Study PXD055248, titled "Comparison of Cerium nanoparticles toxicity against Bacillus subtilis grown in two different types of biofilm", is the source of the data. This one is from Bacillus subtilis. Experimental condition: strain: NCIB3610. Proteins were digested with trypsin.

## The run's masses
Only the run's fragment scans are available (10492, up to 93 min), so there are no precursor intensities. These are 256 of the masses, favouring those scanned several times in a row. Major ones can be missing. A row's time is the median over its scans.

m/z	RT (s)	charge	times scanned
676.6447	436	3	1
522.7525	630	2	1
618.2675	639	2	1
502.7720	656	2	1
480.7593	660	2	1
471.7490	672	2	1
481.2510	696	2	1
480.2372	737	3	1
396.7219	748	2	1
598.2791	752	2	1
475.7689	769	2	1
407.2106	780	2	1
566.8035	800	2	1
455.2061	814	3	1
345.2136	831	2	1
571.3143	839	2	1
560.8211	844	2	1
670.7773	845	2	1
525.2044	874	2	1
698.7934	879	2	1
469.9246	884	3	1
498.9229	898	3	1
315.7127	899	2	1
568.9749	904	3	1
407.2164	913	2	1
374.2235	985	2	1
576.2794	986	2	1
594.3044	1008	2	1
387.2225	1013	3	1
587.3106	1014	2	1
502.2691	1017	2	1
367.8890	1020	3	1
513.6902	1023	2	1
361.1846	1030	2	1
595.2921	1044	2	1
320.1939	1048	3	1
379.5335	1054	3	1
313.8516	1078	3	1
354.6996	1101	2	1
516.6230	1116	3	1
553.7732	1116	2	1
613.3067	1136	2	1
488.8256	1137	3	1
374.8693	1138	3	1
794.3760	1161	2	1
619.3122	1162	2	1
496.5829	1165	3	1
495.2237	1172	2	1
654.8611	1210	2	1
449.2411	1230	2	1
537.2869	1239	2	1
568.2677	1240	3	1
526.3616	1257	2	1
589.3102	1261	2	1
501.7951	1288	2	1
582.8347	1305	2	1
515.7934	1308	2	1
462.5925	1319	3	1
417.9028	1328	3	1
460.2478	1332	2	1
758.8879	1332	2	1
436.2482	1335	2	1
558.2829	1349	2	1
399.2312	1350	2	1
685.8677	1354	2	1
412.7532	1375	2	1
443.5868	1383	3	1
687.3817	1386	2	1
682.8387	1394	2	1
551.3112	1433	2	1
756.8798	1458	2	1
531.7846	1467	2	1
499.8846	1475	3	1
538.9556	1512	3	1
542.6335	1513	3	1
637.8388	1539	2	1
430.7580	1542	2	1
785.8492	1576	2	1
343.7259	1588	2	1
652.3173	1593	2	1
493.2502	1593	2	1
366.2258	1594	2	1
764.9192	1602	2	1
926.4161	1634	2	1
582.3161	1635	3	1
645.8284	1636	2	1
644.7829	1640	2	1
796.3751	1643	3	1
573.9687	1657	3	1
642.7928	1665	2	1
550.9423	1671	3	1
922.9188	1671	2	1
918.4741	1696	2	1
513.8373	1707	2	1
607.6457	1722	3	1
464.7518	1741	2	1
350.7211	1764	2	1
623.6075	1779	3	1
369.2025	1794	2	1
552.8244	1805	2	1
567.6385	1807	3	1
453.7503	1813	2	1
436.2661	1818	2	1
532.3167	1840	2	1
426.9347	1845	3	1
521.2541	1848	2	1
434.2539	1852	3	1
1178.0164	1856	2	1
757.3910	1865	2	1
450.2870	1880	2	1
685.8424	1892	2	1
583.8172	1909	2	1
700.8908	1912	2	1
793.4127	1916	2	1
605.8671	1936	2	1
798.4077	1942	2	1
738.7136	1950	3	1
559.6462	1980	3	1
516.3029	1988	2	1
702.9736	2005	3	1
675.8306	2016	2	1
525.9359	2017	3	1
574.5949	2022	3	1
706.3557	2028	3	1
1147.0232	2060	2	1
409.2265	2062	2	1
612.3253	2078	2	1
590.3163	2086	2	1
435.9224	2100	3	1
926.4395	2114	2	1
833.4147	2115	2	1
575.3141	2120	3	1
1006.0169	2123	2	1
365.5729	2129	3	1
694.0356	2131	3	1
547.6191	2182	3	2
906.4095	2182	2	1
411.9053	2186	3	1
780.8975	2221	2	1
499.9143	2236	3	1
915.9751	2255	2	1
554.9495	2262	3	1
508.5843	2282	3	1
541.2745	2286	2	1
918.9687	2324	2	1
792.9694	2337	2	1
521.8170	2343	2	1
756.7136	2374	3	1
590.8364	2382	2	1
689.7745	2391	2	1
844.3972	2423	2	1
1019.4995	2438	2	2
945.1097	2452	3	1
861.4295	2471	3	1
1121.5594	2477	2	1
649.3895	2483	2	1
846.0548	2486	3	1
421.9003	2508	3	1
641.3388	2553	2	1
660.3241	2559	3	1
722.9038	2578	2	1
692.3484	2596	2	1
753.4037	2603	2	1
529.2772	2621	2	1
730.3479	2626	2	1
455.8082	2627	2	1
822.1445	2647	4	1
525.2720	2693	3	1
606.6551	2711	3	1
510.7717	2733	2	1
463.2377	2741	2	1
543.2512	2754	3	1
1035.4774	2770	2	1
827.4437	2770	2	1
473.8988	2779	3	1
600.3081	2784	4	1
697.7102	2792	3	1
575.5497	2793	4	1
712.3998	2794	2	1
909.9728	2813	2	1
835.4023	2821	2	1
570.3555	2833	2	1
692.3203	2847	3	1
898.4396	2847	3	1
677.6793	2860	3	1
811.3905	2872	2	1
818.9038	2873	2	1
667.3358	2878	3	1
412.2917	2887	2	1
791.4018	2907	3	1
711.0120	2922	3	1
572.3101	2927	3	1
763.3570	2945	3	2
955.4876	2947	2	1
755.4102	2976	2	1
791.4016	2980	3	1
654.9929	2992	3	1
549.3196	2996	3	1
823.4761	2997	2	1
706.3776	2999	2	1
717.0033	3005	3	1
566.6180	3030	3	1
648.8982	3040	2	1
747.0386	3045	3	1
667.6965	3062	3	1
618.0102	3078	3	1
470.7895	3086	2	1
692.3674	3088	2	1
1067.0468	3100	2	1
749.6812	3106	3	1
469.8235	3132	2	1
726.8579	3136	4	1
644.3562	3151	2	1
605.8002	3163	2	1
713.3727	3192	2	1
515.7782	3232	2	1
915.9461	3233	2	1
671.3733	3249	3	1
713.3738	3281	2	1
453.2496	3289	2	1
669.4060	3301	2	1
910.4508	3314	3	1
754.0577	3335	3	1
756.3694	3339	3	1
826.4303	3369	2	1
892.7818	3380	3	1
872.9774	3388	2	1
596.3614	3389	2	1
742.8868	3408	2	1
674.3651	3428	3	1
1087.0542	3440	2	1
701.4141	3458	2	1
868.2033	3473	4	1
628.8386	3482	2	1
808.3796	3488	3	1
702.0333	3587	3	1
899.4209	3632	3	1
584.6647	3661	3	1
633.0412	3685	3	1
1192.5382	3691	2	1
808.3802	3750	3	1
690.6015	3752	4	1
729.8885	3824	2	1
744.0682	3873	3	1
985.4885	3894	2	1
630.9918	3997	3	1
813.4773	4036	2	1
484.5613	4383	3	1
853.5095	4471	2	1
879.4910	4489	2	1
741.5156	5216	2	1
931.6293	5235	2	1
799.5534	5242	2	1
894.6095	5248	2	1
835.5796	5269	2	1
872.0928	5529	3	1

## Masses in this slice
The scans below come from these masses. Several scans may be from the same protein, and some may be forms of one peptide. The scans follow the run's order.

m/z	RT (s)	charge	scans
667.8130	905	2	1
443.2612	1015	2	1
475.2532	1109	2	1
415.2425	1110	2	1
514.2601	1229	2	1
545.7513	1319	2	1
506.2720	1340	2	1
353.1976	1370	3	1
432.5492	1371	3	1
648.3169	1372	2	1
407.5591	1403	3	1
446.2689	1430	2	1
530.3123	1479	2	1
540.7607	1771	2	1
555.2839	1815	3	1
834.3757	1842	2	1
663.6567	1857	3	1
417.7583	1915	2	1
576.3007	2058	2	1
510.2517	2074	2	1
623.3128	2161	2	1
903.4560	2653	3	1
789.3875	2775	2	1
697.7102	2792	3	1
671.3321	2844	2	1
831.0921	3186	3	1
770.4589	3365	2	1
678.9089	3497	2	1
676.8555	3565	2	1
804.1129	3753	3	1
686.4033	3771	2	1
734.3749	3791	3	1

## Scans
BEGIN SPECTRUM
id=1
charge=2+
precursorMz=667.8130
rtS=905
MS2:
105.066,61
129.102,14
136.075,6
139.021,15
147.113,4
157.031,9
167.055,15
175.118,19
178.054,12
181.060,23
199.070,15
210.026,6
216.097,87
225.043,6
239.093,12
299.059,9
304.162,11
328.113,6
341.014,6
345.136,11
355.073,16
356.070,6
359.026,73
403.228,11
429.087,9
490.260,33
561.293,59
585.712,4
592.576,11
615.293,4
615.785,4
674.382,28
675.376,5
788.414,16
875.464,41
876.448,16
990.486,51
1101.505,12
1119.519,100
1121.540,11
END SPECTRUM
Peak labels:
m/z 175.118: y1
m/z 304.162: y2
m/z 403.228: y3
m/z 490.260: y4
m/z 561.293: y5
m/z 674.382: y6
m/z 788.414: y7
m/z 875.464: y8
m/z 990.486: y9
m/z 1119.519: y10
m/z 216.097: b2
m/z 345.136: b3
m/z 1101.505: y10-H2O
m/z 615.293: y11-H2O++
m/z 615.785: y11-NH3++
m/z 199.070: b2-NH3
m/z 328.113: b3-NH3
Peptide matches:
  SQEDSNLASVER, probability 0.99

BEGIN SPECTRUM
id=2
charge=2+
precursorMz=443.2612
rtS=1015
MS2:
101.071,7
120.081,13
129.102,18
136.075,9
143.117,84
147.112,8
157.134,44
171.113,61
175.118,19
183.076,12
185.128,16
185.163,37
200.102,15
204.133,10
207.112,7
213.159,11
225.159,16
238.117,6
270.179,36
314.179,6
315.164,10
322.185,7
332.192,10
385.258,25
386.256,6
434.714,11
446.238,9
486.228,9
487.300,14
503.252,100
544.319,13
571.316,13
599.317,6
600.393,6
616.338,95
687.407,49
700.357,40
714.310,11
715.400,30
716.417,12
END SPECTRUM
Peak labels:
m/z 147.112: y1
m/z 204.133: y2
m/z 332.192: y3
m/z 446.238: y4
m/z 503.252: y5
m/z 616.338: y6
m/z 715.400: y7
m/z 171.113: b2
m/z 270.179: b3
m/z 129.102: y1-H2O
m/z 314.179: y3-H2O
m/z 315.164: y3-NH3
m/z 486.228: y5-NH3
m/z 599.317: y6-NH3
m/z 143.117: a2
m/z 185.163: internal-LV-CO
m/z 213.159: internal-LV
m/z 101.071: immonium Q
Peptide matches:
  GLVIGNQGK, probability 0.99

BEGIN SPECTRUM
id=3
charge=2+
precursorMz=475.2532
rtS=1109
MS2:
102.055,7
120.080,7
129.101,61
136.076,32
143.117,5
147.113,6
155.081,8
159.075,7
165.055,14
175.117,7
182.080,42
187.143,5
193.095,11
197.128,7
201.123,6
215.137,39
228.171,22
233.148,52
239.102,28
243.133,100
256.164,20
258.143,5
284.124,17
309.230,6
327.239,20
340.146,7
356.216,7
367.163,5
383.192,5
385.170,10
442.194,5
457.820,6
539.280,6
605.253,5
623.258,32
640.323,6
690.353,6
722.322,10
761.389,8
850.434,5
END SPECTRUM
Peak labels:
m/z 182.080: y1
m/z 239.102: y2
m/z 340.146: y3
m/z 623.258: y6
m/z 722.322: y7
m/z 850.434: y8
m/z 228.171: b2
m/z 327.239: b3
m/z 605.253: y6-H2O
m/z 309.230: b3-H2O
m/z 284.124: internal-PGE
m/z 383.192: internal-VPGE
m/z 385.170: internal-PGET
m/z 442.194: internal-PGETG
m/z 102.055: immonium E
m/z 136.076: immonium Y
Peptide matches:
  VKVPGETGY, probability 0.99

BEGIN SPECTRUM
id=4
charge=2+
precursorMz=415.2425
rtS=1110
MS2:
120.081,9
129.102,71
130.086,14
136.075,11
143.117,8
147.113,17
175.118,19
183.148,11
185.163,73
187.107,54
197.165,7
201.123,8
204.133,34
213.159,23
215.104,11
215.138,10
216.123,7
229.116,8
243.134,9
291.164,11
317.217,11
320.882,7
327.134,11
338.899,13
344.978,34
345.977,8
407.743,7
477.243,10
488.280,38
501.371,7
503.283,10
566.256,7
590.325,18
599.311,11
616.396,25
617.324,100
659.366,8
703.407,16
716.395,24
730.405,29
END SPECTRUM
Peak labels:
m/z 175.118: y1
m/z 488.280: y4
m/z 617.324: y5
m/z 730.405: y6
m/z 213.159: b2
m/z 599.311: y5-H2O
m/z 185.163: a2
Peptide matches:
  VLEAIER, probability 0.95

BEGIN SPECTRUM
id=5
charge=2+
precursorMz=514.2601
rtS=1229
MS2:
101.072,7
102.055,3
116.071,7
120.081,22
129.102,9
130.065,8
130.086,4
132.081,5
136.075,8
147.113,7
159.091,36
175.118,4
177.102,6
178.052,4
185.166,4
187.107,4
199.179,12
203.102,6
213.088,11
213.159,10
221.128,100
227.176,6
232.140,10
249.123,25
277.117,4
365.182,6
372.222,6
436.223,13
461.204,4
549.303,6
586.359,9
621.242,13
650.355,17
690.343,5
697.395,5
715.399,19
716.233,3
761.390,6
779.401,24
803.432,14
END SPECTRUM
Peak labels:
m/z 147.113: y1
m/z 365.182: y3
m/z 436.223: y4
m/z 549.303: y5
m/z 650.355: y6
m/z 779.401: y7
m/z 249.123: b2
m/z 129.102: y1-H2O
m/z 130.086: y1-NH3
m/z 372.222: y4-CH4SO
m/z 586.359: y6-CH4SO
m/z 715.399: y7-CH4SO
m/z 761.390: y7-H2O
m/z 461.204: b4-H2O
m/z 221.128: a2
m/z 277.117: internal-FE
m/z 102.055: immonium E
m/z 120.081: immonium F
Peptide matches:
  TFETIAM[Oxidation]AK, probability 0.99

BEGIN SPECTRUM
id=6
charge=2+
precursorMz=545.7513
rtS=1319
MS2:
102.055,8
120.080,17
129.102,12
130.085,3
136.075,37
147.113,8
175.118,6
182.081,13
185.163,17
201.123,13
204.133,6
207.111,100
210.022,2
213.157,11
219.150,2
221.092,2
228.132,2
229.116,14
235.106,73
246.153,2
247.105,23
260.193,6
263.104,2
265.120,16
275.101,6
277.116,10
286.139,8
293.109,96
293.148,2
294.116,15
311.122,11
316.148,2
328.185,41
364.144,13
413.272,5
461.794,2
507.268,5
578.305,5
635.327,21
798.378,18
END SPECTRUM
Peak labels:
m/z 175.118: y1
m/z 246.153: y2
m/z 507.268: y4
m/z 578.305: y5
m/z 635.327: y6
m/z 798.378: y7
m/z 293.109: b2
m/z 275.101: b2-H2O
m/z 102.055: a1
m/z 265.120: a2
m/z 120.080: immonium F
m/z 136.075: immonium Y
Peptide matches:
  EYYGANFAR, probability 0.99

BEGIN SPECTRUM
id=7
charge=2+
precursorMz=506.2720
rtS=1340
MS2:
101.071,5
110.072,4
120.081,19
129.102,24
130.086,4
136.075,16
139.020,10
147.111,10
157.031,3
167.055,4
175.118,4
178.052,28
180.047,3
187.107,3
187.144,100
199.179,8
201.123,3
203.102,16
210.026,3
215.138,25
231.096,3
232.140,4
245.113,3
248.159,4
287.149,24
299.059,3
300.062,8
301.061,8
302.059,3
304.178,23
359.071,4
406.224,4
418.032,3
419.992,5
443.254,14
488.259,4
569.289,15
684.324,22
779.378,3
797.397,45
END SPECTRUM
Peak labels:
m/z 147.111: y1
m/z 248.159: y2
m/z 406.224: y4
m/z 569.289: y5
m/z 684.324: y6
m/z 797.397: y7
m/z 215.138: b2
m/z 443.254: b4
m/z 129.102: y1-H2O
m/z 130.086: y1-NH3
m/z 779.378: y7-H2O
m/z 187.144: a2
m/z 136.075: immonium Y
Peptide matches:
  TLIDYSATK, probability 0.99

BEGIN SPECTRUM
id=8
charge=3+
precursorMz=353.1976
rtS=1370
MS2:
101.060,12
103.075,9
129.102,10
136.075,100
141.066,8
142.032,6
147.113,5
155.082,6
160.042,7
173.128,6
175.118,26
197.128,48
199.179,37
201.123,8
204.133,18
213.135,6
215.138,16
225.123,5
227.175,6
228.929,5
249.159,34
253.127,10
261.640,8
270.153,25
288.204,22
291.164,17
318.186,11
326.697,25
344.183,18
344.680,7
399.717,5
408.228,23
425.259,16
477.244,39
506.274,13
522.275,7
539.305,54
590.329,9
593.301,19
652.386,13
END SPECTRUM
Peak labels:
m/z 175.118: y1
m/z 288.204: y2
m/z 425.259: y3
m/z 213.135: y3++
m/z 539.305: y4
m/z 270.153: y4++
m/z 652.386: y5
m/z 326.697: y5++
m/z 408.228: y6++
m/z 522.275: y4-NH3
m/z 261.640: y4-NH3++
m/z 318.186: y5-NH3++
m/z 399.717: y6-NH3++
m/z 225.123: b2-H2O
m/z 215.138: a2
m/z 136.075: immonium Y
Peptide matches:
  ELYINHLR, probability 0.99

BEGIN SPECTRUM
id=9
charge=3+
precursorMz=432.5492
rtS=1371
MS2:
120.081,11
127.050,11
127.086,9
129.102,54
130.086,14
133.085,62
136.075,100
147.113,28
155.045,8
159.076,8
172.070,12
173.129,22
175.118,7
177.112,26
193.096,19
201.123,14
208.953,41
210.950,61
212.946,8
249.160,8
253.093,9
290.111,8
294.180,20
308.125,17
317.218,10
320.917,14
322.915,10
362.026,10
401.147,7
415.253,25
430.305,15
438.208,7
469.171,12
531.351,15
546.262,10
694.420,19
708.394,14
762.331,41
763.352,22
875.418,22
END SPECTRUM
Peak labels:
m/z 147.113: y1
m/z 294.180: y2
m/z 546.262: y4
m/z 762.331: y6
m/z 875.418: y7
m/z 438.208: y7++
m/z 201.123: b2
m/z 129.102: y1-H2O
m/z 130.086: y1-NH3
m/z 173.129: a2
m/z 120.081: immonium F
m/z 136.075: immonium Y
Peptide matches:
  LSGYISEHDFK, probability 0.98

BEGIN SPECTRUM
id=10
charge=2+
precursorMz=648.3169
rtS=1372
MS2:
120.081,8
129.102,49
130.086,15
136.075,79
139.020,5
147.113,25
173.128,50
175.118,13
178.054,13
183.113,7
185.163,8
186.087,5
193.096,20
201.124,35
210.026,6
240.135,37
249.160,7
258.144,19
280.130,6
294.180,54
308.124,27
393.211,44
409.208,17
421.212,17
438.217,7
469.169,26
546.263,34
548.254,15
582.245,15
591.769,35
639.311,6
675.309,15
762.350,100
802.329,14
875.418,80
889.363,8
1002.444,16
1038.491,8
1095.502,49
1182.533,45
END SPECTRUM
The same neutral mass as scan 9, in a different charge state and at about the same time. Recurring here: scan 9's b2, y1, y2, y4, y7 and y7++.
Peak labels:
m/z 147.113: y1
m/z 294.180: y2
m/z 409.208: y3
m/z 546.263: y4
m/z 675.309: y5
m/z 762.350: y6
m/z 875.418: y7
m/z 438.217: y7++
m/z 1038.491: y8
m/z 1095.502: y9
m/z 548.254: y9++
m/z 1182.533: y10
m/z 591.769: y10++
m/z 201.124: b2
m/z 258.144: b3
m/z 421.212: b4
m/z 1002.444: b9
m/z 129.102: y1-H2O
m/z 130.086: y1-NH3
m/z 183.113: b2-H2O
m/z 240.135: b3-H2O
m/z 173.128: a2
m/z 393.211: a4
m/z 639.311: prec-H2O++
m/z 308.124: internal-SGY
m/z 469.169: internal-SEHD
m/z 120.081: immonium F
m/z 136.075: immonium Y
Peptide matches:
  LSGYISEHDFK, probability 0.99

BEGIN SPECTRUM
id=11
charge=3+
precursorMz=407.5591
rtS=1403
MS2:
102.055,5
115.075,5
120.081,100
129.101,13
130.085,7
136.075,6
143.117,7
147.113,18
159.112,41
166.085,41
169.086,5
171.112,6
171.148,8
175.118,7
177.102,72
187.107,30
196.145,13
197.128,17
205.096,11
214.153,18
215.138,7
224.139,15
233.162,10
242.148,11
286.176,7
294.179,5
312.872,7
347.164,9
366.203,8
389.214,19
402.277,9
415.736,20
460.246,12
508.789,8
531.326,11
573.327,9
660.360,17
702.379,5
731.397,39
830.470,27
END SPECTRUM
Peak labels:
m/z 147.113: y1
m/z 402.277: y3
m/z 531.326: y4
m/z 660.360: y5
m/z 731.397: y6
m/z 366.203: y6++
m/z 830.470: y7
m/z 415.736: y7++
m/z 508.789: y9++
m/z 205.096: b2
m/z 129.101: y1-H2O
m/z 130.085: y1-NH3
m/z 573.327: y10-H2O++
m/z 177.102: a2
m/z 143.117: internal-VA-CO
m/z 159.112: internal-SV-CO
m/z 171.112: internal-VA
m/z 187.107: internal-SV
m/z 286.176: internal-SVV
m/z 102.055: immonium E
m/z 120.081: immonium F
Peptide matches:
  GFSVVAEEVRK, probability 0.98

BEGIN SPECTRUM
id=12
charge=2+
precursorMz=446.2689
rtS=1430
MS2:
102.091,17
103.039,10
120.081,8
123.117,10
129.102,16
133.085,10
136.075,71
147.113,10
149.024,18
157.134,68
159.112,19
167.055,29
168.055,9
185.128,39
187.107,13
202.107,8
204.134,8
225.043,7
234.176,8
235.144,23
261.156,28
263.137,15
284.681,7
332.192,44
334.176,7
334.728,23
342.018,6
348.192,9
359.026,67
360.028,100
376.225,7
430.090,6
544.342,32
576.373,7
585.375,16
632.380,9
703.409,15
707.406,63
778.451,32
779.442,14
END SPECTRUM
Peak labels:
m/z 147.113: y1
m/z 204.134: y2
m/z 261.156: y3
m/z 332.192: y4
m/z 544.342: y6
m/z 707.406: y7
m/z 778.451: y8
m/z 185.128: b2
m/z 348.192: b3
m/z 129.102: y1-H2O
m/z 187.107: y2-NH3
m/z 157.134: a2
m/z 235.144: internal-YV-CO
m/z 263.137: internal-YV
m/z 334.176: internal-AYV
m/z 376.225: internal-YVI
m/z 136.075: immonium Y
Peptide matches:
  LAYVIAGGK, probability 0.99

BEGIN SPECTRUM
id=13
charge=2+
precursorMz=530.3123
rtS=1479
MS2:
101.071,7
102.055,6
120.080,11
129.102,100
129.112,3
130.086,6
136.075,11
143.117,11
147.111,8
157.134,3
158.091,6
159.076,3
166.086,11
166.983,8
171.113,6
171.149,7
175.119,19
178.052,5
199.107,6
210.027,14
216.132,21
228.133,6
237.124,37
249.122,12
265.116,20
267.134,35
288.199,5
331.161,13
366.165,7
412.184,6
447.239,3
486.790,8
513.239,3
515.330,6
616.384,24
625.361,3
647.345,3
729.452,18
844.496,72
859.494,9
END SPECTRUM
Peak labels:
m/z 175.119: y1
m/z 288.199: y2
m/z 515.330: y4
m/z 616.384: y5
m/z 729.452: y6
m/z 844.496: y7
m/z 486.790: y8++
m/z 216.132: b2
m/z 331.161: b3
m/z 158.091: y1-NH3
m/z 199.107: b2-NH3
m/z 129.112: immonium R
Peptide matches:
  SKDITNILR, probability 0.99

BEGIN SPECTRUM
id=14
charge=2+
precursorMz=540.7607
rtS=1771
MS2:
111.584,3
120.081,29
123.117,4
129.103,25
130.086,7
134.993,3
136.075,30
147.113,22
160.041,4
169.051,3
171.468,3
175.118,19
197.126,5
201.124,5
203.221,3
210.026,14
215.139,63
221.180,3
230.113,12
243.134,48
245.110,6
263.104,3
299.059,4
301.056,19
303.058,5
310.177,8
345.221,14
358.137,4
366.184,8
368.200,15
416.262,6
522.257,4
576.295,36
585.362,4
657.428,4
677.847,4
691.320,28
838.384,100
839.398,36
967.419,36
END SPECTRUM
Peak labels:
m/z 175.118: y1
m/z 345.221: y3
m/z 416.262: y4
m/z 576.295: y5
m/z 691.320: y6
m/z 838.384: y7
m/z 967.419: y8
m/z 243.134: b2
m/z 215.139: a2
m/z 263.104: internal-FD
m/z 120.081: immonium F
Peptide matches:
  IEFDC[Carbamidomethyl]AGIR, probability 0.99

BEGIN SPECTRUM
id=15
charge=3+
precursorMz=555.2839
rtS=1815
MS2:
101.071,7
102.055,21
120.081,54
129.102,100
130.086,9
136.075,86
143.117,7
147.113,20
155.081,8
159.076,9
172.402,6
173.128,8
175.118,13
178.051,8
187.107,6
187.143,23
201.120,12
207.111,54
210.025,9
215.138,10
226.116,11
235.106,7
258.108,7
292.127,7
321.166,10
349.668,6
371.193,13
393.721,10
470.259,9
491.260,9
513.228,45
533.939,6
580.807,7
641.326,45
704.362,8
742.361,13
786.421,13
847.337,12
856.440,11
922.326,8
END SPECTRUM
Peak labels: no ion series assigned
Peptide matches: none found

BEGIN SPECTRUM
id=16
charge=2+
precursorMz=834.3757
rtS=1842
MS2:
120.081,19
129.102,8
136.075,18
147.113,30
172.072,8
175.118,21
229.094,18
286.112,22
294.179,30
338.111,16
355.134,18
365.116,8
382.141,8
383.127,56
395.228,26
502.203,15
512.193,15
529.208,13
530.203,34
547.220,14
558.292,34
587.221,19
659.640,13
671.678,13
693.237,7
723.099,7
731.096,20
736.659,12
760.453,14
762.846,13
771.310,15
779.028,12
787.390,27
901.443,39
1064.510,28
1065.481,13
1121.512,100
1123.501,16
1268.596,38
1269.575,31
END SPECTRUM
Peak labels:
m/z 147.113: y1
m/z 294.179: y2
m/z 395.228: y3
m/z 558.292: y4
m/z 787.390: y6
m/z 901.443: y7
m/z 1064.510: y8
m/z 1121.512: y9
m/z 1268.596: y10
m/z 172.072: b3
m/z 229.094: b4
m/z 286.112: b5
m/z 547.220: b7
m/z 129.102: y1-H2O
m/z 382.141: b6-H2O
m/z 383.127: b6-NH3
m/z 529.208: b7-H2O
m/z 530.203: b7-NH3
m/z 587.221: b8-NH3
m/z 120.081: immonium F
m/z 136.075: immonium Y
Peptide matches:
  GGGGGNFGYNTQYTFK, probability 0.99

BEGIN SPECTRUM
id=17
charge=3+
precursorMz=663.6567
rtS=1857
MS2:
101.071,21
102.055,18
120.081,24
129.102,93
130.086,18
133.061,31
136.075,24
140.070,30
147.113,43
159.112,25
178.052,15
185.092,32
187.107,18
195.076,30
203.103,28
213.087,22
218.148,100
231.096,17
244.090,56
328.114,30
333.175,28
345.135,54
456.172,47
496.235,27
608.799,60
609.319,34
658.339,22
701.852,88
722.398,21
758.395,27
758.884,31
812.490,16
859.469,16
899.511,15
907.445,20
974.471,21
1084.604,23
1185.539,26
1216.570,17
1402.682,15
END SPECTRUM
Peak labels:
m/z 147.113: y1
m/z 218.148: y2
m/z 333.175: y3
m/z 496.235: y4
m/z 609.319: y5
m/z 722.398: y6
m/z 859.469: y7
m/z 608.799: y10++
m/z 658.339: y11++
m/z 1402.682: y12
m/z 701.852: y12++
m/z 758.395: y13++
m/z 231.096: b2
m/z 129.102: y1-H2O
m/z 130.086: y1-NH3
m/z 213.087: b2-H2O
m/z 328.114: b3-H2O
m/z 456.172: b4-H2O
m/z 102.055: a1
m/z 203.103: a2
m/z 159.112: internal-SV-CO
m/z 187.107: internal-SV
m/z 244.090: internal-DQ
m/z 101.071: immonium Q
m/z 136.075: immonium Y
Peptide matches:
  ETDQISVNQDHLLYDAK, probability 0.99

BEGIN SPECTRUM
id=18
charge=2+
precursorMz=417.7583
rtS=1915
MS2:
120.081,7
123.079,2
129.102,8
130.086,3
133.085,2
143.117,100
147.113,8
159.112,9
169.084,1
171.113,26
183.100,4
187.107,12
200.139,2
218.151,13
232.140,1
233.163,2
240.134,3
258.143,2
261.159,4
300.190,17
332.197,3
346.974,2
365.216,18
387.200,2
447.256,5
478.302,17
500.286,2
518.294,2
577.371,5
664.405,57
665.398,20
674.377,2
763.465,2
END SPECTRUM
Peak labels:
m/z 147.113: y1
m/z 218.151: y2
m/z 365.216: y3
m/z 478.302: y4
m/z 577.371: y5
m/z 664.405: y6
m/z 763.465: y7
m/z 171.113: b2
m/z 258.143: b3
m/z 129.102: y1-H2O
m/z 130.086: y1-NH3
m/z 200.139: y2-H2O
m/z 240.134: b3-H2O
m/z 143.117: a2
m/z 159.112: internal-VS-CO
m/z 187.107: internal-VS
m/z 233.163: internal-LF-CO
m/z 261.159: internal-LF
m/z 300.190: internal-SVL
m/z 332.197: internal-LFA
m/z 120.081: immonium F
Peptide matches:
  AVSVLFAK, probability 0.99

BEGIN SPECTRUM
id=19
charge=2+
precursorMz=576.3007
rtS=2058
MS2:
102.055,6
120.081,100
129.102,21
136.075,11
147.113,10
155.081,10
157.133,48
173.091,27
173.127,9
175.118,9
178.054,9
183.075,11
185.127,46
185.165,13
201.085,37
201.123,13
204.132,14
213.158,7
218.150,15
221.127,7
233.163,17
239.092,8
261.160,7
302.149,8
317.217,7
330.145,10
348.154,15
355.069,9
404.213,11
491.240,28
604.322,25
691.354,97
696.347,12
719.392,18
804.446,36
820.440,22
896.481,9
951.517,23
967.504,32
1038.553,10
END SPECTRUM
Peak labels:
m/z 147.113: y1
m/z 218.150: y2
m/z 404.213: y4
m/z 491.240: y5
m/z 604.322: y6
m/z 691.354: y7
m/z 804.446: y8
m/z 951.517: y9
m/z 201.085: b2
m/z 348.154: b3
m/z 129.102: y1-H2O
m/z 201.123: y2-NH3
m/z 183.075: b2-H2O
m/z 330.145: b3-H2O
m/z 102.055: a1
m/z 173.091: a2
m/z 233.163: internal-FL-CO
m/z 261.160: internal-FL
m/z 120.081: immonium F
Peptide matches:
  EAFLSLSGEAK, probability 0.99

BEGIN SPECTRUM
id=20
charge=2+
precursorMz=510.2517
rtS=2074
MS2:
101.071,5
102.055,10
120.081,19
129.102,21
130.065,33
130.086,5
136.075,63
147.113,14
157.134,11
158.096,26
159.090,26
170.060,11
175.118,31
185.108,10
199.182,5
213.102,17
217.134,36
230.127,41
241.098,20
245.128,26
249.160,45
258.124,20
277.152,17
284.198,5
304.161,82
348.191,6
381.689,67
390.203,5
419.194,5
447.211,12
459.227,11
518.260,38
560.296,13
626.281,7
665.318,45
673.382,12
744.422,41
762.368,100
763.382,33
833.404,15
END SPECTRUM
Peak labels:
m/z 175.118: y1
m/z 304.161: y2
m/z 419.194: y3
m/z 518.260: y4
m/z 665.318: y5
m/z 762.368: y6
m/z 381.689: y6++
m/z 833.404: y7
m/z 258.124: b2
m/z 230.127: a2
m/z 217.134: internal-PF-CO
m/z 245.128: internal-PF
m/z 102.055: immonium E
m/z 120.081: immonium F
m/z 159.090: immonium W
Peptide matches:
  WAPFVDER, probability 0.99
Another precursor seems to contribute: YLALLGNEK, charge 2, m/z 510.79; its peaks: y1 147.113, b2 277.152, b3 348.191, y5 560.296, y6 673.382, y7 744.422

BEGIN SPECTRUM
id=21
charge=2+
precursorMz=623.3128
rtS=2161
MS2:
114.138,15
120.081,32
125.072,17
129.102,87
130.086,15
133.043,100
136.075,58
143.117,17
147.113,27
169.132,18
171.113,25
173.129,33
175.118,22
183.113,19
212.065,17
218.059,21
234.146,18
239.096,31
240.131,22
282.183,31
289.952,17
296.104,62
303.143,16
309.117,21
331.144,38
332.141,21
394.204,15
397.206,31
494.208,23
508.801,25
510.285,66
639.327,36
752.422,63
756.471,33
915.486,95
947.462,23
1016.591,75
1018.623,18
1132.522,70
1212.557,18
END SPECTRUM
Peak labels:
m/z 147.113: y1
m/z 234.146: y2
m/z 397.206: y3
m/z 510.285: y4
m/z 639.327: y5
m/z 752.422: y6
m/z 915.486: y7
m/z 1132.522: y9
m/z 171.113: b2
m/z 331.144: b3
m/z 494.208: b4
m/z 129.102: y1-H2O
m/z 130.086: y1-NH3
m/z 143.117: a2
m/z 303.143: a3
m/z 218.059: internal-GC[Carbamidomethyl]
m/z 133.043: immonium C(cam)
m/z 136.075: immonium Y
Peptide matches:
  LGC[Carbamidomethyl]YLEIYSK, probability 0.99

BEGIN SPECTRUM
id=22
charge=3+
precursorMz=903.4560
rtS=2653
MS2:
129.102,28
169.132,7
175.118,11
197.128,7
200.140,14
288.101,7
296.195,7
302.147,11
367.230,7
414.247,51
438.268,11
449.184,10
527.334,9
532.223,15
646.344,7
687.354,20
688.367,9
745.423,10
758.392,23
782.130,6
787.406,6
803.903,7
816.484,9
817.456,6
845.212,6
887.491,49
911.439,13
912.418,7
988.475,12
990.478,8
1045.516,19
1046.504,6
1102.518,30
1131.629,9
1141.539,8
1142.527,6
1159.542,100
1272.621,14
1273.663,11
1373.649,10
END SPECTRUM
Peak labels:
m/z 175.118: y1
m/z 414.247: y4
m/z 527.334: y5
m/z 687.354: y6
m/z 758.392: y7
m/z 988.475: y9
m/z 1045.516: y10
m/z 1102.518: y11
m/z 1159.542: y12
m/z 1272.621: y13
m/z 1373.649: y14
m/z 911.439: y18++
m/z 646.344: b6
m/z 745.423: b7
m/z 887.491: b9
m/z 1131.629: b11
m/z 803.903: b16++
m/z 1141.539: y12-H2O
m/z 1142.527: y12-NH3
m/z 169.132: internal-PV-CO
m/z 197.128: internal-PV
m/z 200.140: internal-AK
m/z 296.195: internal-PVV
m/z 302.147: internal-PFG
m/z 367.230: internal-PVVA
m/z 438.268: internal-PVVAA
m/z 449.184: internal-PFGM[Oxidation]
Peptide matches:
  YSAKPVVAAPFGM[Oxidation]TLGGGTEAC[Carbamidomethyl]LPAAR, probability 0.99

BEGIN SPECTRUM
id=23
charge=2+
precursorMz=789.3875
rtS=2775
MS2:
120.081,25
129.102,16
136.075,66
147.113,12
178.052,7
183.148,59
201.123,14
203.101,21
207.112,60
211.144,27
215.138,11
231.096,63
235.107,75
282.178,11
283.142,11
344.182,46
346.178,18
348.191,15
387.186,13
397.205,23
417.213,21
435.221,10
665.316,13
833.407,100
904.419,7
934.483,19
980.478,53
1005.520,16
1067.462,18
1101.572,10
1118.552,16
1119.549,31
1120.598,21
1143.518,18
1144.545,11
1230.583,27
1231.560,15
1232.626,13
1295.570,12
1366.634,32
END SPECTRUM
Peak labels:
m/z 147.113: y1
m/z 665.316: y5
m/z 833.407: y7
m/z 417.213: y7++
m/z 980.478: y8
m/z 1230.583: y10
m/z 235.107: b2
m/z 348.191: b3
m/z 435.221: b4
m/z 129.102: y1-H2O
m/z 387.186: y3-NH3
m/z 207.112: a2
m/z 201.123: internal-LS
m/z 120.081: immonium F
m/z 136.075: immonium Y
Peptide matches:
  AYLSYFPANFQEK, probability 0.99

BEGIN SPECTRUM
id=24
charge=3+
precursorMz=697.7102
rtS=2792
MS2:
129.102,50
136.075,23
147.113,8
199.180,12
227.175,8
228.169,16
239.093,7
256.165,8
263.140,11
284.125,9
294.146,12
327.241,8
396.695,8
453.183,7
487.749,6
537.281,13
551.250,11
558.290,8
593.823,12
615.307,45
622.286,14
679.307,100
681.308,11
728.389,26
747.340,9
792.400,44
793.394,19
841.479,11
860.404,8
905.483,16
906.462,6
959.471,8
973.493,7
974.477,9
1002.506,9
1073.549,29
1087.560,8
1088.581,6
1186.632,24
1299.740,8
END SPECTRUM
Peak labels:
m/z 147.113: y1
m/z 294.146: y2
m/z 551.250: y4
m/z 622.286: y5
m/z 679.307: y6
m/z 792.400: y7
m/z 396.695: y7++
m/z 905.483: y8
m/z 228.169: b2
m/z 327.241: b3
m/z 1002.506: b10
m/z 1073.549: b11
m/z 537.281: b11++
m/z 1186.632: b12
m/z 593.823: b12++
m/z 1299.740: b13
m/z 129.102: y1-H2O
m/z 558.290: y5-CH4SO
m/z 615.307: y6-CH4SO
m/z 728.389: y7-CH4SO
m/z 841.479: y8-CH4SO
m/z 199.180: internal-LL-CO
m/z 227.175: internal-LL
m/z 256.165: internal-AAL
m/z 284.125: internal-PGE
m/z 136.075: immonium Y
Peptide matches:
  VKVPGETGYAALLLGAEQM[Oxidation]K, probability 0.99

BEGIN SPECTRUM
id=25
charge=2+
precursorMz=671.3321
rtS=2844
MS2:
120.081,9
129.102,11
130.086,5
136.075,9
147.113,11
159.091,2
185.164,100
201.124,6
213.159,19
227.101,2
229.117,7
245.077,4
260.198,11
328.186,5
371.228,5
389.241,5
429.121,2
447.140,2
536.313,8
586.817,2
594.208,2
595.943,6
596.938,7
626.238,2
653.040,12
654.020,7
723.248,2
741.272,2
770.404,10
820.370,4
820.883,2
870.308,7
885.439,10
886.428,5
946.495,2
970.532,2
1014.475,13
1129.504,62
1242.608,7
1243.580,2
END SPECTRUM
Peak labels:
m/z 147.113: y1
m/z 260.198: y2
m/z 389.241: y3
m/z 536.313: y4
m/z 770.404: y6
m/z 885.439: y7
m/z 1014.475: y8
m/z 1129.504: y9
m/z 1242.608: y10
m/z 213.159: b2
m/z 328.186: b3
m/z 129.102: y1-H2O
m/z 130.086: y1-NH3
m/z 371.228: y3-H2O
m/z 185.164: a2
m/z 201.124: internal-ID-CO
m/z 229.117: internal-ID
m/z 245.077: internal-DE
m/z 120.081: immonium F
Peptide matches:
  VIDEDSFFEIK, probability 0.99

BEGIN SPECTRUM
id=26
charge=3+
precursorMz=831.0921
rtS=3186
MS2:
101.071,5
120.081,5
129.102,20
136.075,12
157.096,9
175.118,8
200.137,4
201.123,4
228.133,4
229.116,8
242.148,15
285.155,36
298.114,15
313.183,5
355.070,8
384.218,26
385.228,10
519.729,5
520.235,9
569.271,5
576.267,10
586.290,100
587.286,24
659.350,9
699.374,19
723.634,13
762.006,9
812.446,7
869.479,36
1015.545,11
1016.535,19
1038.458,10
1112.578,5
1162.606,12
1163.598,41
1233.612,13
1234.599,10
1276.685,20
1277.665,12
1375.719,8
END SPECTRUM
Peak labels:
m/z 586.290: y7
m/z 699.374: y8
m/z 812.446: y9
m/z 869.479: y10
m/z 242.148: b2
m/z 313.183: b3
m/z 384.218: b4
m/z 1038.458: b10
m/z 129.102: y1-H2O
m/z 569.271: y7-NH3
m/z 101.071: immonium Q
m/z 136.075: immonium Y
Peptide matches:
  IQAASEAYM[Oxidation]GLVESGVGLIPGGGGNK, probability 0.90

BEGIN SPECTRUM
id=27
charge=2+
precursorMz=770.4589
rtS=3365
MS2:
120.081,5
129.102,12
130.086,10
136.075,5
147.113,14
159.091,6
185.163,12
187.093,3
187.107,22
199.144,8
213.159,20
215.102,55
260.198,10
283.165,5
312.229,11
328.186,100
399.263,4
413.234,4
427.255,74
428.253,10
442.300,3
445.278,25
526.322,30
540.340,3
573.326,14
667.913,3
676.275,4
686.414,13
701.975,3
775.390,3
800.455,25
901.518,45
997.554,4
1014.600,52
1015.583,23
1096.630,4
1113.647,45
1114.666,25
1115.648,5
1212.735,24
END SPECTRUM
Peak labels:
m/z 147.113: y1
m/z 260.198: y2
m/z 445.278: y4
m/z 573.326: y5
m/z 686.414: y6
m/z 800.455: y7
m/z 901.518: y8
m/z 1014.600: y9
m/z 1113.647: y10
m/z 1212.735: y11
m/z 215.102: b2
m/z 328.186: b3
m/z 427.255: b4
m/z 526.322: b5
m/z 129.102: y1-H2O
m/z 130.086: y1-NH3
m/z 428.253: y4-NH3
m/z 997.554: y9-NH3
m/z 1096.630: y10-NH3
m/z 187.107: a2
m/z 399.263: a4
m/z 185.163: internal-VI-CO
m/z 199.144: internal-VV
m/z 213.159: internal-VI
m/z 312.229: internal-VIV
Peptide matches:
  DVIVVLTNLQGQIK, probability 0.99

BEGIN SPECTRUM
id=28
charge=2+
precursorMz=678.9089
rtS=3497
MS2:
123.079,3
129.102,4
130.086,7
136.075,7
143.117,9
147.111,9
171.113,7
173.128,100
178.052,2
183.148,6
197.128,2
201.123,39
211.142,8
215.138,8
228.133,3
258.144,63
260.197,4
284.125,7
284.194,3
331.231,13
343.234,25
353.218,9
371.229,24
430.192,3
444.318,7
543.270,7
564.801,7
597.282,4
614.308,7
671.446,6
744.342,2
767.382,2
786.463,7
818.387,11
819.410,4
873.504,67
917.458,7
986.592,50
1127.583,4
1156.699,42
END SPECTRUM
Peak labels:
m/z 147.111: y1
m/z 260.197: y2
m/z 331.231: y3
m/z 444.318: y4
m/z 671.446: y6
m/z 786.463: y7
m/z 873.504: y8
m/z 986.592: y9
m/z 1156.699: y11
m/z 201.123: b2
m/z 258.144: b3
m/z 371.229: b4
m/z 129.102: y1-H2O
m/z 130.086: y1-NH3
m/z 353.218: b4-H2O
m/z 173.128: a2
m/z 343.234: a4
m/z 143.117: internal-IG-CO
m/z 171.113: internal-IG
m/z 228.133: internal-NL
m/z 430.192: internal-ISDN
Peptide matches:
  SIGLISDNLLALK, probability 0.99

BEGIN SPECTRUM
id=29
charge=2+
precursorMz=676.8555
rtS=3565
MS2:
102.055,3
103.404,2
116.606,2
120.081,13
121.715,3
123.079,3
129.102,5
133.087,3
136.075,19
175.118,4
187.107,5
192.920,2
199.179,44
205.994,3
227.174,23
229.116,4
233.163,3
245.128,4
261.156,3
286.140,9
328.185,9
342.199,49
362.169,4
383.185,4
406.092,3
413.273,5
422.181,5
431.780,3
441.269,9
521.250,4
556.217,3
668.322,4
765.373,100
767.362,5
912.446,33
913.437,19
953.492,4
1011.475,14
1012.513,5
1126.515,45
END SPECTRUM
Peak labels:
m/z 175.118: y1
m/z 422.181: y3
m/z 521.250: y4
m/z 668.322: y5
m/z 765.373: y6
m/z 383.185: y6++
m/z 912.446: y7
m/z 1126.515: y9
m/z 227.174: b2
m/z 342.199: b3
m/z 441.269: b4
m/z 199.179: a2
m/z 413.273: a4
m/z 187.107: internal-VS
m/z 229.116: internal-ID
m/z 245.128: internal-FP
m/z 328.185: internal-IDV
m/z 362.169: internal-DVF
m/z 120.081: immonium F
Peptide matches:
  IIDVFPFVSC[Carbamidomethyl]R, probability 0.99

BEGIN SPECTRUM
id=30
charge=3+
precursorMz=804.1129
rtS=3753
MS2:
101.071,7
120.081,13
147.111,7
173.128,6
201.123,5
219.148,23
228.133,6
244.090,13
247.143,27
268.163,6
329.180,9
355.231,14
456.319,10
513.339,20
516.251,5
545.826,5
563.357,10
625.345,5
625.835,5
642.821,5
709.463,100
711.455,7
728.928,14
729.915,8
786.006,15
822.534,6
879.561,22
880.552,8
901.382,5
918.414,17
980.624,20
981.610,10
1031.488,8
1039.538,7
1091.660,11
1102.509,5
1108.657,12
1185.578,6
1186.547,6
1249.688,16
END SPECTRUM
Peak labels:
m/z 147.111: y1
m/z 456.319: y4
m/z 513.339: y5
m/z 709.463: y7
m/z 355.231: y7++
m/z 822.534: y8
m/z 879.561: y9
m/z 980.624: y10
m/z 1108.657: y11
m/z 247.143: b2
m/z 918.414: b8
m/z 1031.488: b9
m/z 1091.660: y11-NH3
m/z 545.826: y11-H2O++
m/z 901.382: b8-NH3
m/z 1185.578: b11-H2O
m/z 1186.547: b11-NH3
m/z 219.148: a2
m/z 173.128: internal-TV-CO
m/z 201.123: internal-TV
m/z 228.133: internal-VQ
m/z 244.090: internal-EN
m/z 268.163: internal-GIP
m/z 329.180: internal-TVQ
m/z 101.071: immonium Q
m/z 120.081: immonium F
Peptide matches:
  VFLDEENAIATVQTGIPVGPLVK, probability 0.99

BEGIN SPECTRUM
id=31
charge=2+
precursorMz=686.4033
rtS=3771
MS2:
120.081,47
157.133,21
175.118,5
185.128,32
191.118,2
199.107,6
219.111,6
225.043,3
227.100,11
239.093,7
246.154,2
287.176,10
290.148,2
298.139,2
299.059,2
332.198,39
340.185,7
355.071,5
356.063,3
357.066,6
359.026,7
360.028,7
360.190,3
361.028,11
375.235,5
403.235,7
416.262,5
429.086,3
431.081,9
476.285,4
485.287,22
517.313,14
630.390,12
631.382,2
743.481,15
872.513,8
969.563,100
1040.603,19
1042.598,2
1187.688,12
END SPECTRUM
Peak labels:
m/z 175.118: y1
m/z 246.154: y2
m/z 416.262: y4
m/z 517.313: y5
m/z 630.390: y6
m/z 743.481: y7
m/z 872.513: y8
m/z 969.563: y9
m/z 485.287: y9++
m/z 1040.603: y10
m/z 1187.688: y11
m/z 185.128: b2
m/z 332.198: b3
m/z 403.235: b4
m/z 476.285: y9-H2O++
m/z 157.133: a2
m/z 375.235: a4
m/z 191.118: internal-FA-CO
m/z 199.107: internal-PE-CO
m/z 219.111: internal-FA
m/z 227.100: internal-PE
m/z 298.139: internal-APE
m/z 340.185: internal-PEL
m/z 120.081: immonium F
Peptide matches:
  ALFAPELLTGLAR, probability 0.95

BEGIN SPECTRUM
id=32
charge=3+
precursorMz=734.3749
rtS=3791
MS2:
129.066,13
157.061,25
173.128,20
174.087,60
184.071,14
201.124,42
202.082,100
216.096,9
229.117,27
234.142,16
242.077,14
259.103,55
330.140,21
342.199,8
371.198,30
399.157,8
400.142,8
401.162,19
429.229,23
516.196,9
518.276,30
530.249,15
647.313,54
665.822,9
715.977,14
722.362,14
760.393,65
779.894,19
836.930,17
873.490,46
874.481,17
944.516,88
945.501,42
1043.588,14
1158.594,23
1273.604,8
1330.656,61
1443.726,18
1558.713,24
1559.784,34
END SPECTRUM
Peak labels:
m/z 234.142: y2
m/z 371.198: y3
m/z 518.276: y4
m/z 647.313: y5
m/z 760.393: y6
m/z 873.490: y7
m/z 944.516: y8
m/z 1043.588: y9
m/z 1158.594: y10
m/z 1330.656: y12
m/z 1443.726: y13
m/z 779.894: y14++
m/z 202.082: b2
m/z 259.103: b3
m/z 330.140: b4
m/z 530.249: b6
m/z 184.071: b2-H2O
m/z 242.077: b3-NH3
m/z 399.157: b5-H2O
m/z 400.142: b5-NH3
m/z 174.087: a2
m/z 129.066: internal-GA
m/z 173.128: internal-SL-CO
m/z 201.124: internal-SL
m/z 216.096: internal-SGA
m/z 229.117: internal-ID
m/z 342.199: internal-LID
m/z 401.162: internal-DLGD
m/z 429.229: internal-SLID
Peptide matches:
  NSGASLIDLGDDVALLEFHSK, probability 0.99

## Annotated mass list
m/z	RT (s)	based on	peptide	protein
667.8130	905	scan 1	SQEDSNLASVER	yvdP
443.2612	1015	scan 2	GLVIGNQGK	fadN
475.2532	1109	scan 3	VKVPGETGY	fadN
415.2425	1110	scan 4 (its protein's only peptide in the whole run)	VLEAIER	ccpA (rests on one peptide)
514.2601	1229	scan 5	TFETIAM[Oxidation]AK	fadN
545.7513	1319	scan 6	EYYGANFAR	yvdP
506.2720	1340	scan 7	TLIDYSATK	yhxC
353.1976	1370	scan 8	ELYINHLR	fadN
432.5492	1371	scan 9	LSGYISEHDFK	fadN
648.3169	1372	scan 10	LSGYISEHDFK	fadN
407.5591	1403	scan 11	GFSVVAEEVRK	tlpA (or a close relative)
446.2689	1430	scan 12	LAYVIAGGK	fadN
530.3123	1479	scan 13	SKDITNILR	tlpA (or a close relative)
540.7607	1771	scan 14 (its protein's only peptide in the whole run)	IEFDC[Carbamidomethyl]AGIR	purU (rests on one peptide)
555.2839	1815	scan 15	unknown	-
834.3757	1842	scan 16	GGGGGNFGYNTQYTFK	yvdP
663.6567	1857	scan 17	ETDQISVNQDHLLYDAK	fadN
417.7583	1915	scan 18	AVSVLFAK	yhxC
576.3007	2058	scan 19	EAFLSLSGEAK	fadN
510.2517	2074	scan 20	WAPFVDER	yvdP
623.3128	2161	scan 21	LGC[Carbamidomethyl]YLEIYSK	yvdP
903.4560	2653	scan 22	YSAKPVVAAPFGM[Oxidation]TLGGGTEAC[Carbamidomethyl]LPAAR	fadN
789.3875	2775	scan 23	AYLSYFPANFQEK	yngE
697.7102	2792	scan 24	VKVPGETGYAALLLGAEQM[Oxidation]K	fadN
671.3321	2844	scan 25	VIDEDSFFEIK	yngE
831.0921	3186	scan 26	IQAASEAYM[Oxidation]GLVESGVGLIPGGGGNK	fadN
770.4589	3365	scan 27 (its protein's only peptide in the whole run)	DVIVVLTNLQGQIK	cdd (rests on one peptide)
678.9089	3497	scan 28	SIGLISDNLLALK	yvdP
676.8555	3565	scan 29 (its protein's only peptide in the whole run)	IIDVFPFVSC[Carbamidomethyl]R	yqgT (rests on one peptide)
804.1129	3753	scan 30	VFLDEENAIATVQTGIPVGPLVK	yvdP
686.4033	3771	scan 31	ALFAPELLTGLAR	yngE
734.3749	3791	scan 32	NSGASLIDLGDDVALLEFHSK	fadN

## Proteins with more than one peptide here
- Scans 1, 6, 16, 20, 21, 28 and 30: 7 peptides of Uncharacterized FAD-linked oxidoreductase YvdP (yvdP, O06997). These scans cover residues 89-111, 145-157, 182-197, 227-244, 377-388 and 415-423 of its 447 residues.
- Scans 2, 3, 5, 8, 9, 10, 12, 17, 19, 22, 24, 26 and 32: 12 peptides of Probable 3-hydroxyacyl-CoA dehydrogenase (fadN, O32178). These scans cover residues 478-498, 523-531, 570-630, 642-650, 666-682, 701-731, 736-744 and 762-772 of its 789 residues.
- Scans 7 and 18: 2 peptides of Uncharacterized oxidoreductase YhxC (yhxC, P40397). These scans cover residues 56-63 and 186-194 of its 285 residues.
- Scans 11 and 13: 2 peptides of Methyl-accepting chemotaxis protein TlpA (tlpA, P39216). These scans cover residues 473-481 and 510-520 of its 662 residues. Each could also come from a close relative.
- Scans 23, 25 and 31: 3 peptides of Uncharacterized carboxylase YngE (yngE, O31825). These scans cover residues 237-249 and 286-309 of its 511 residues.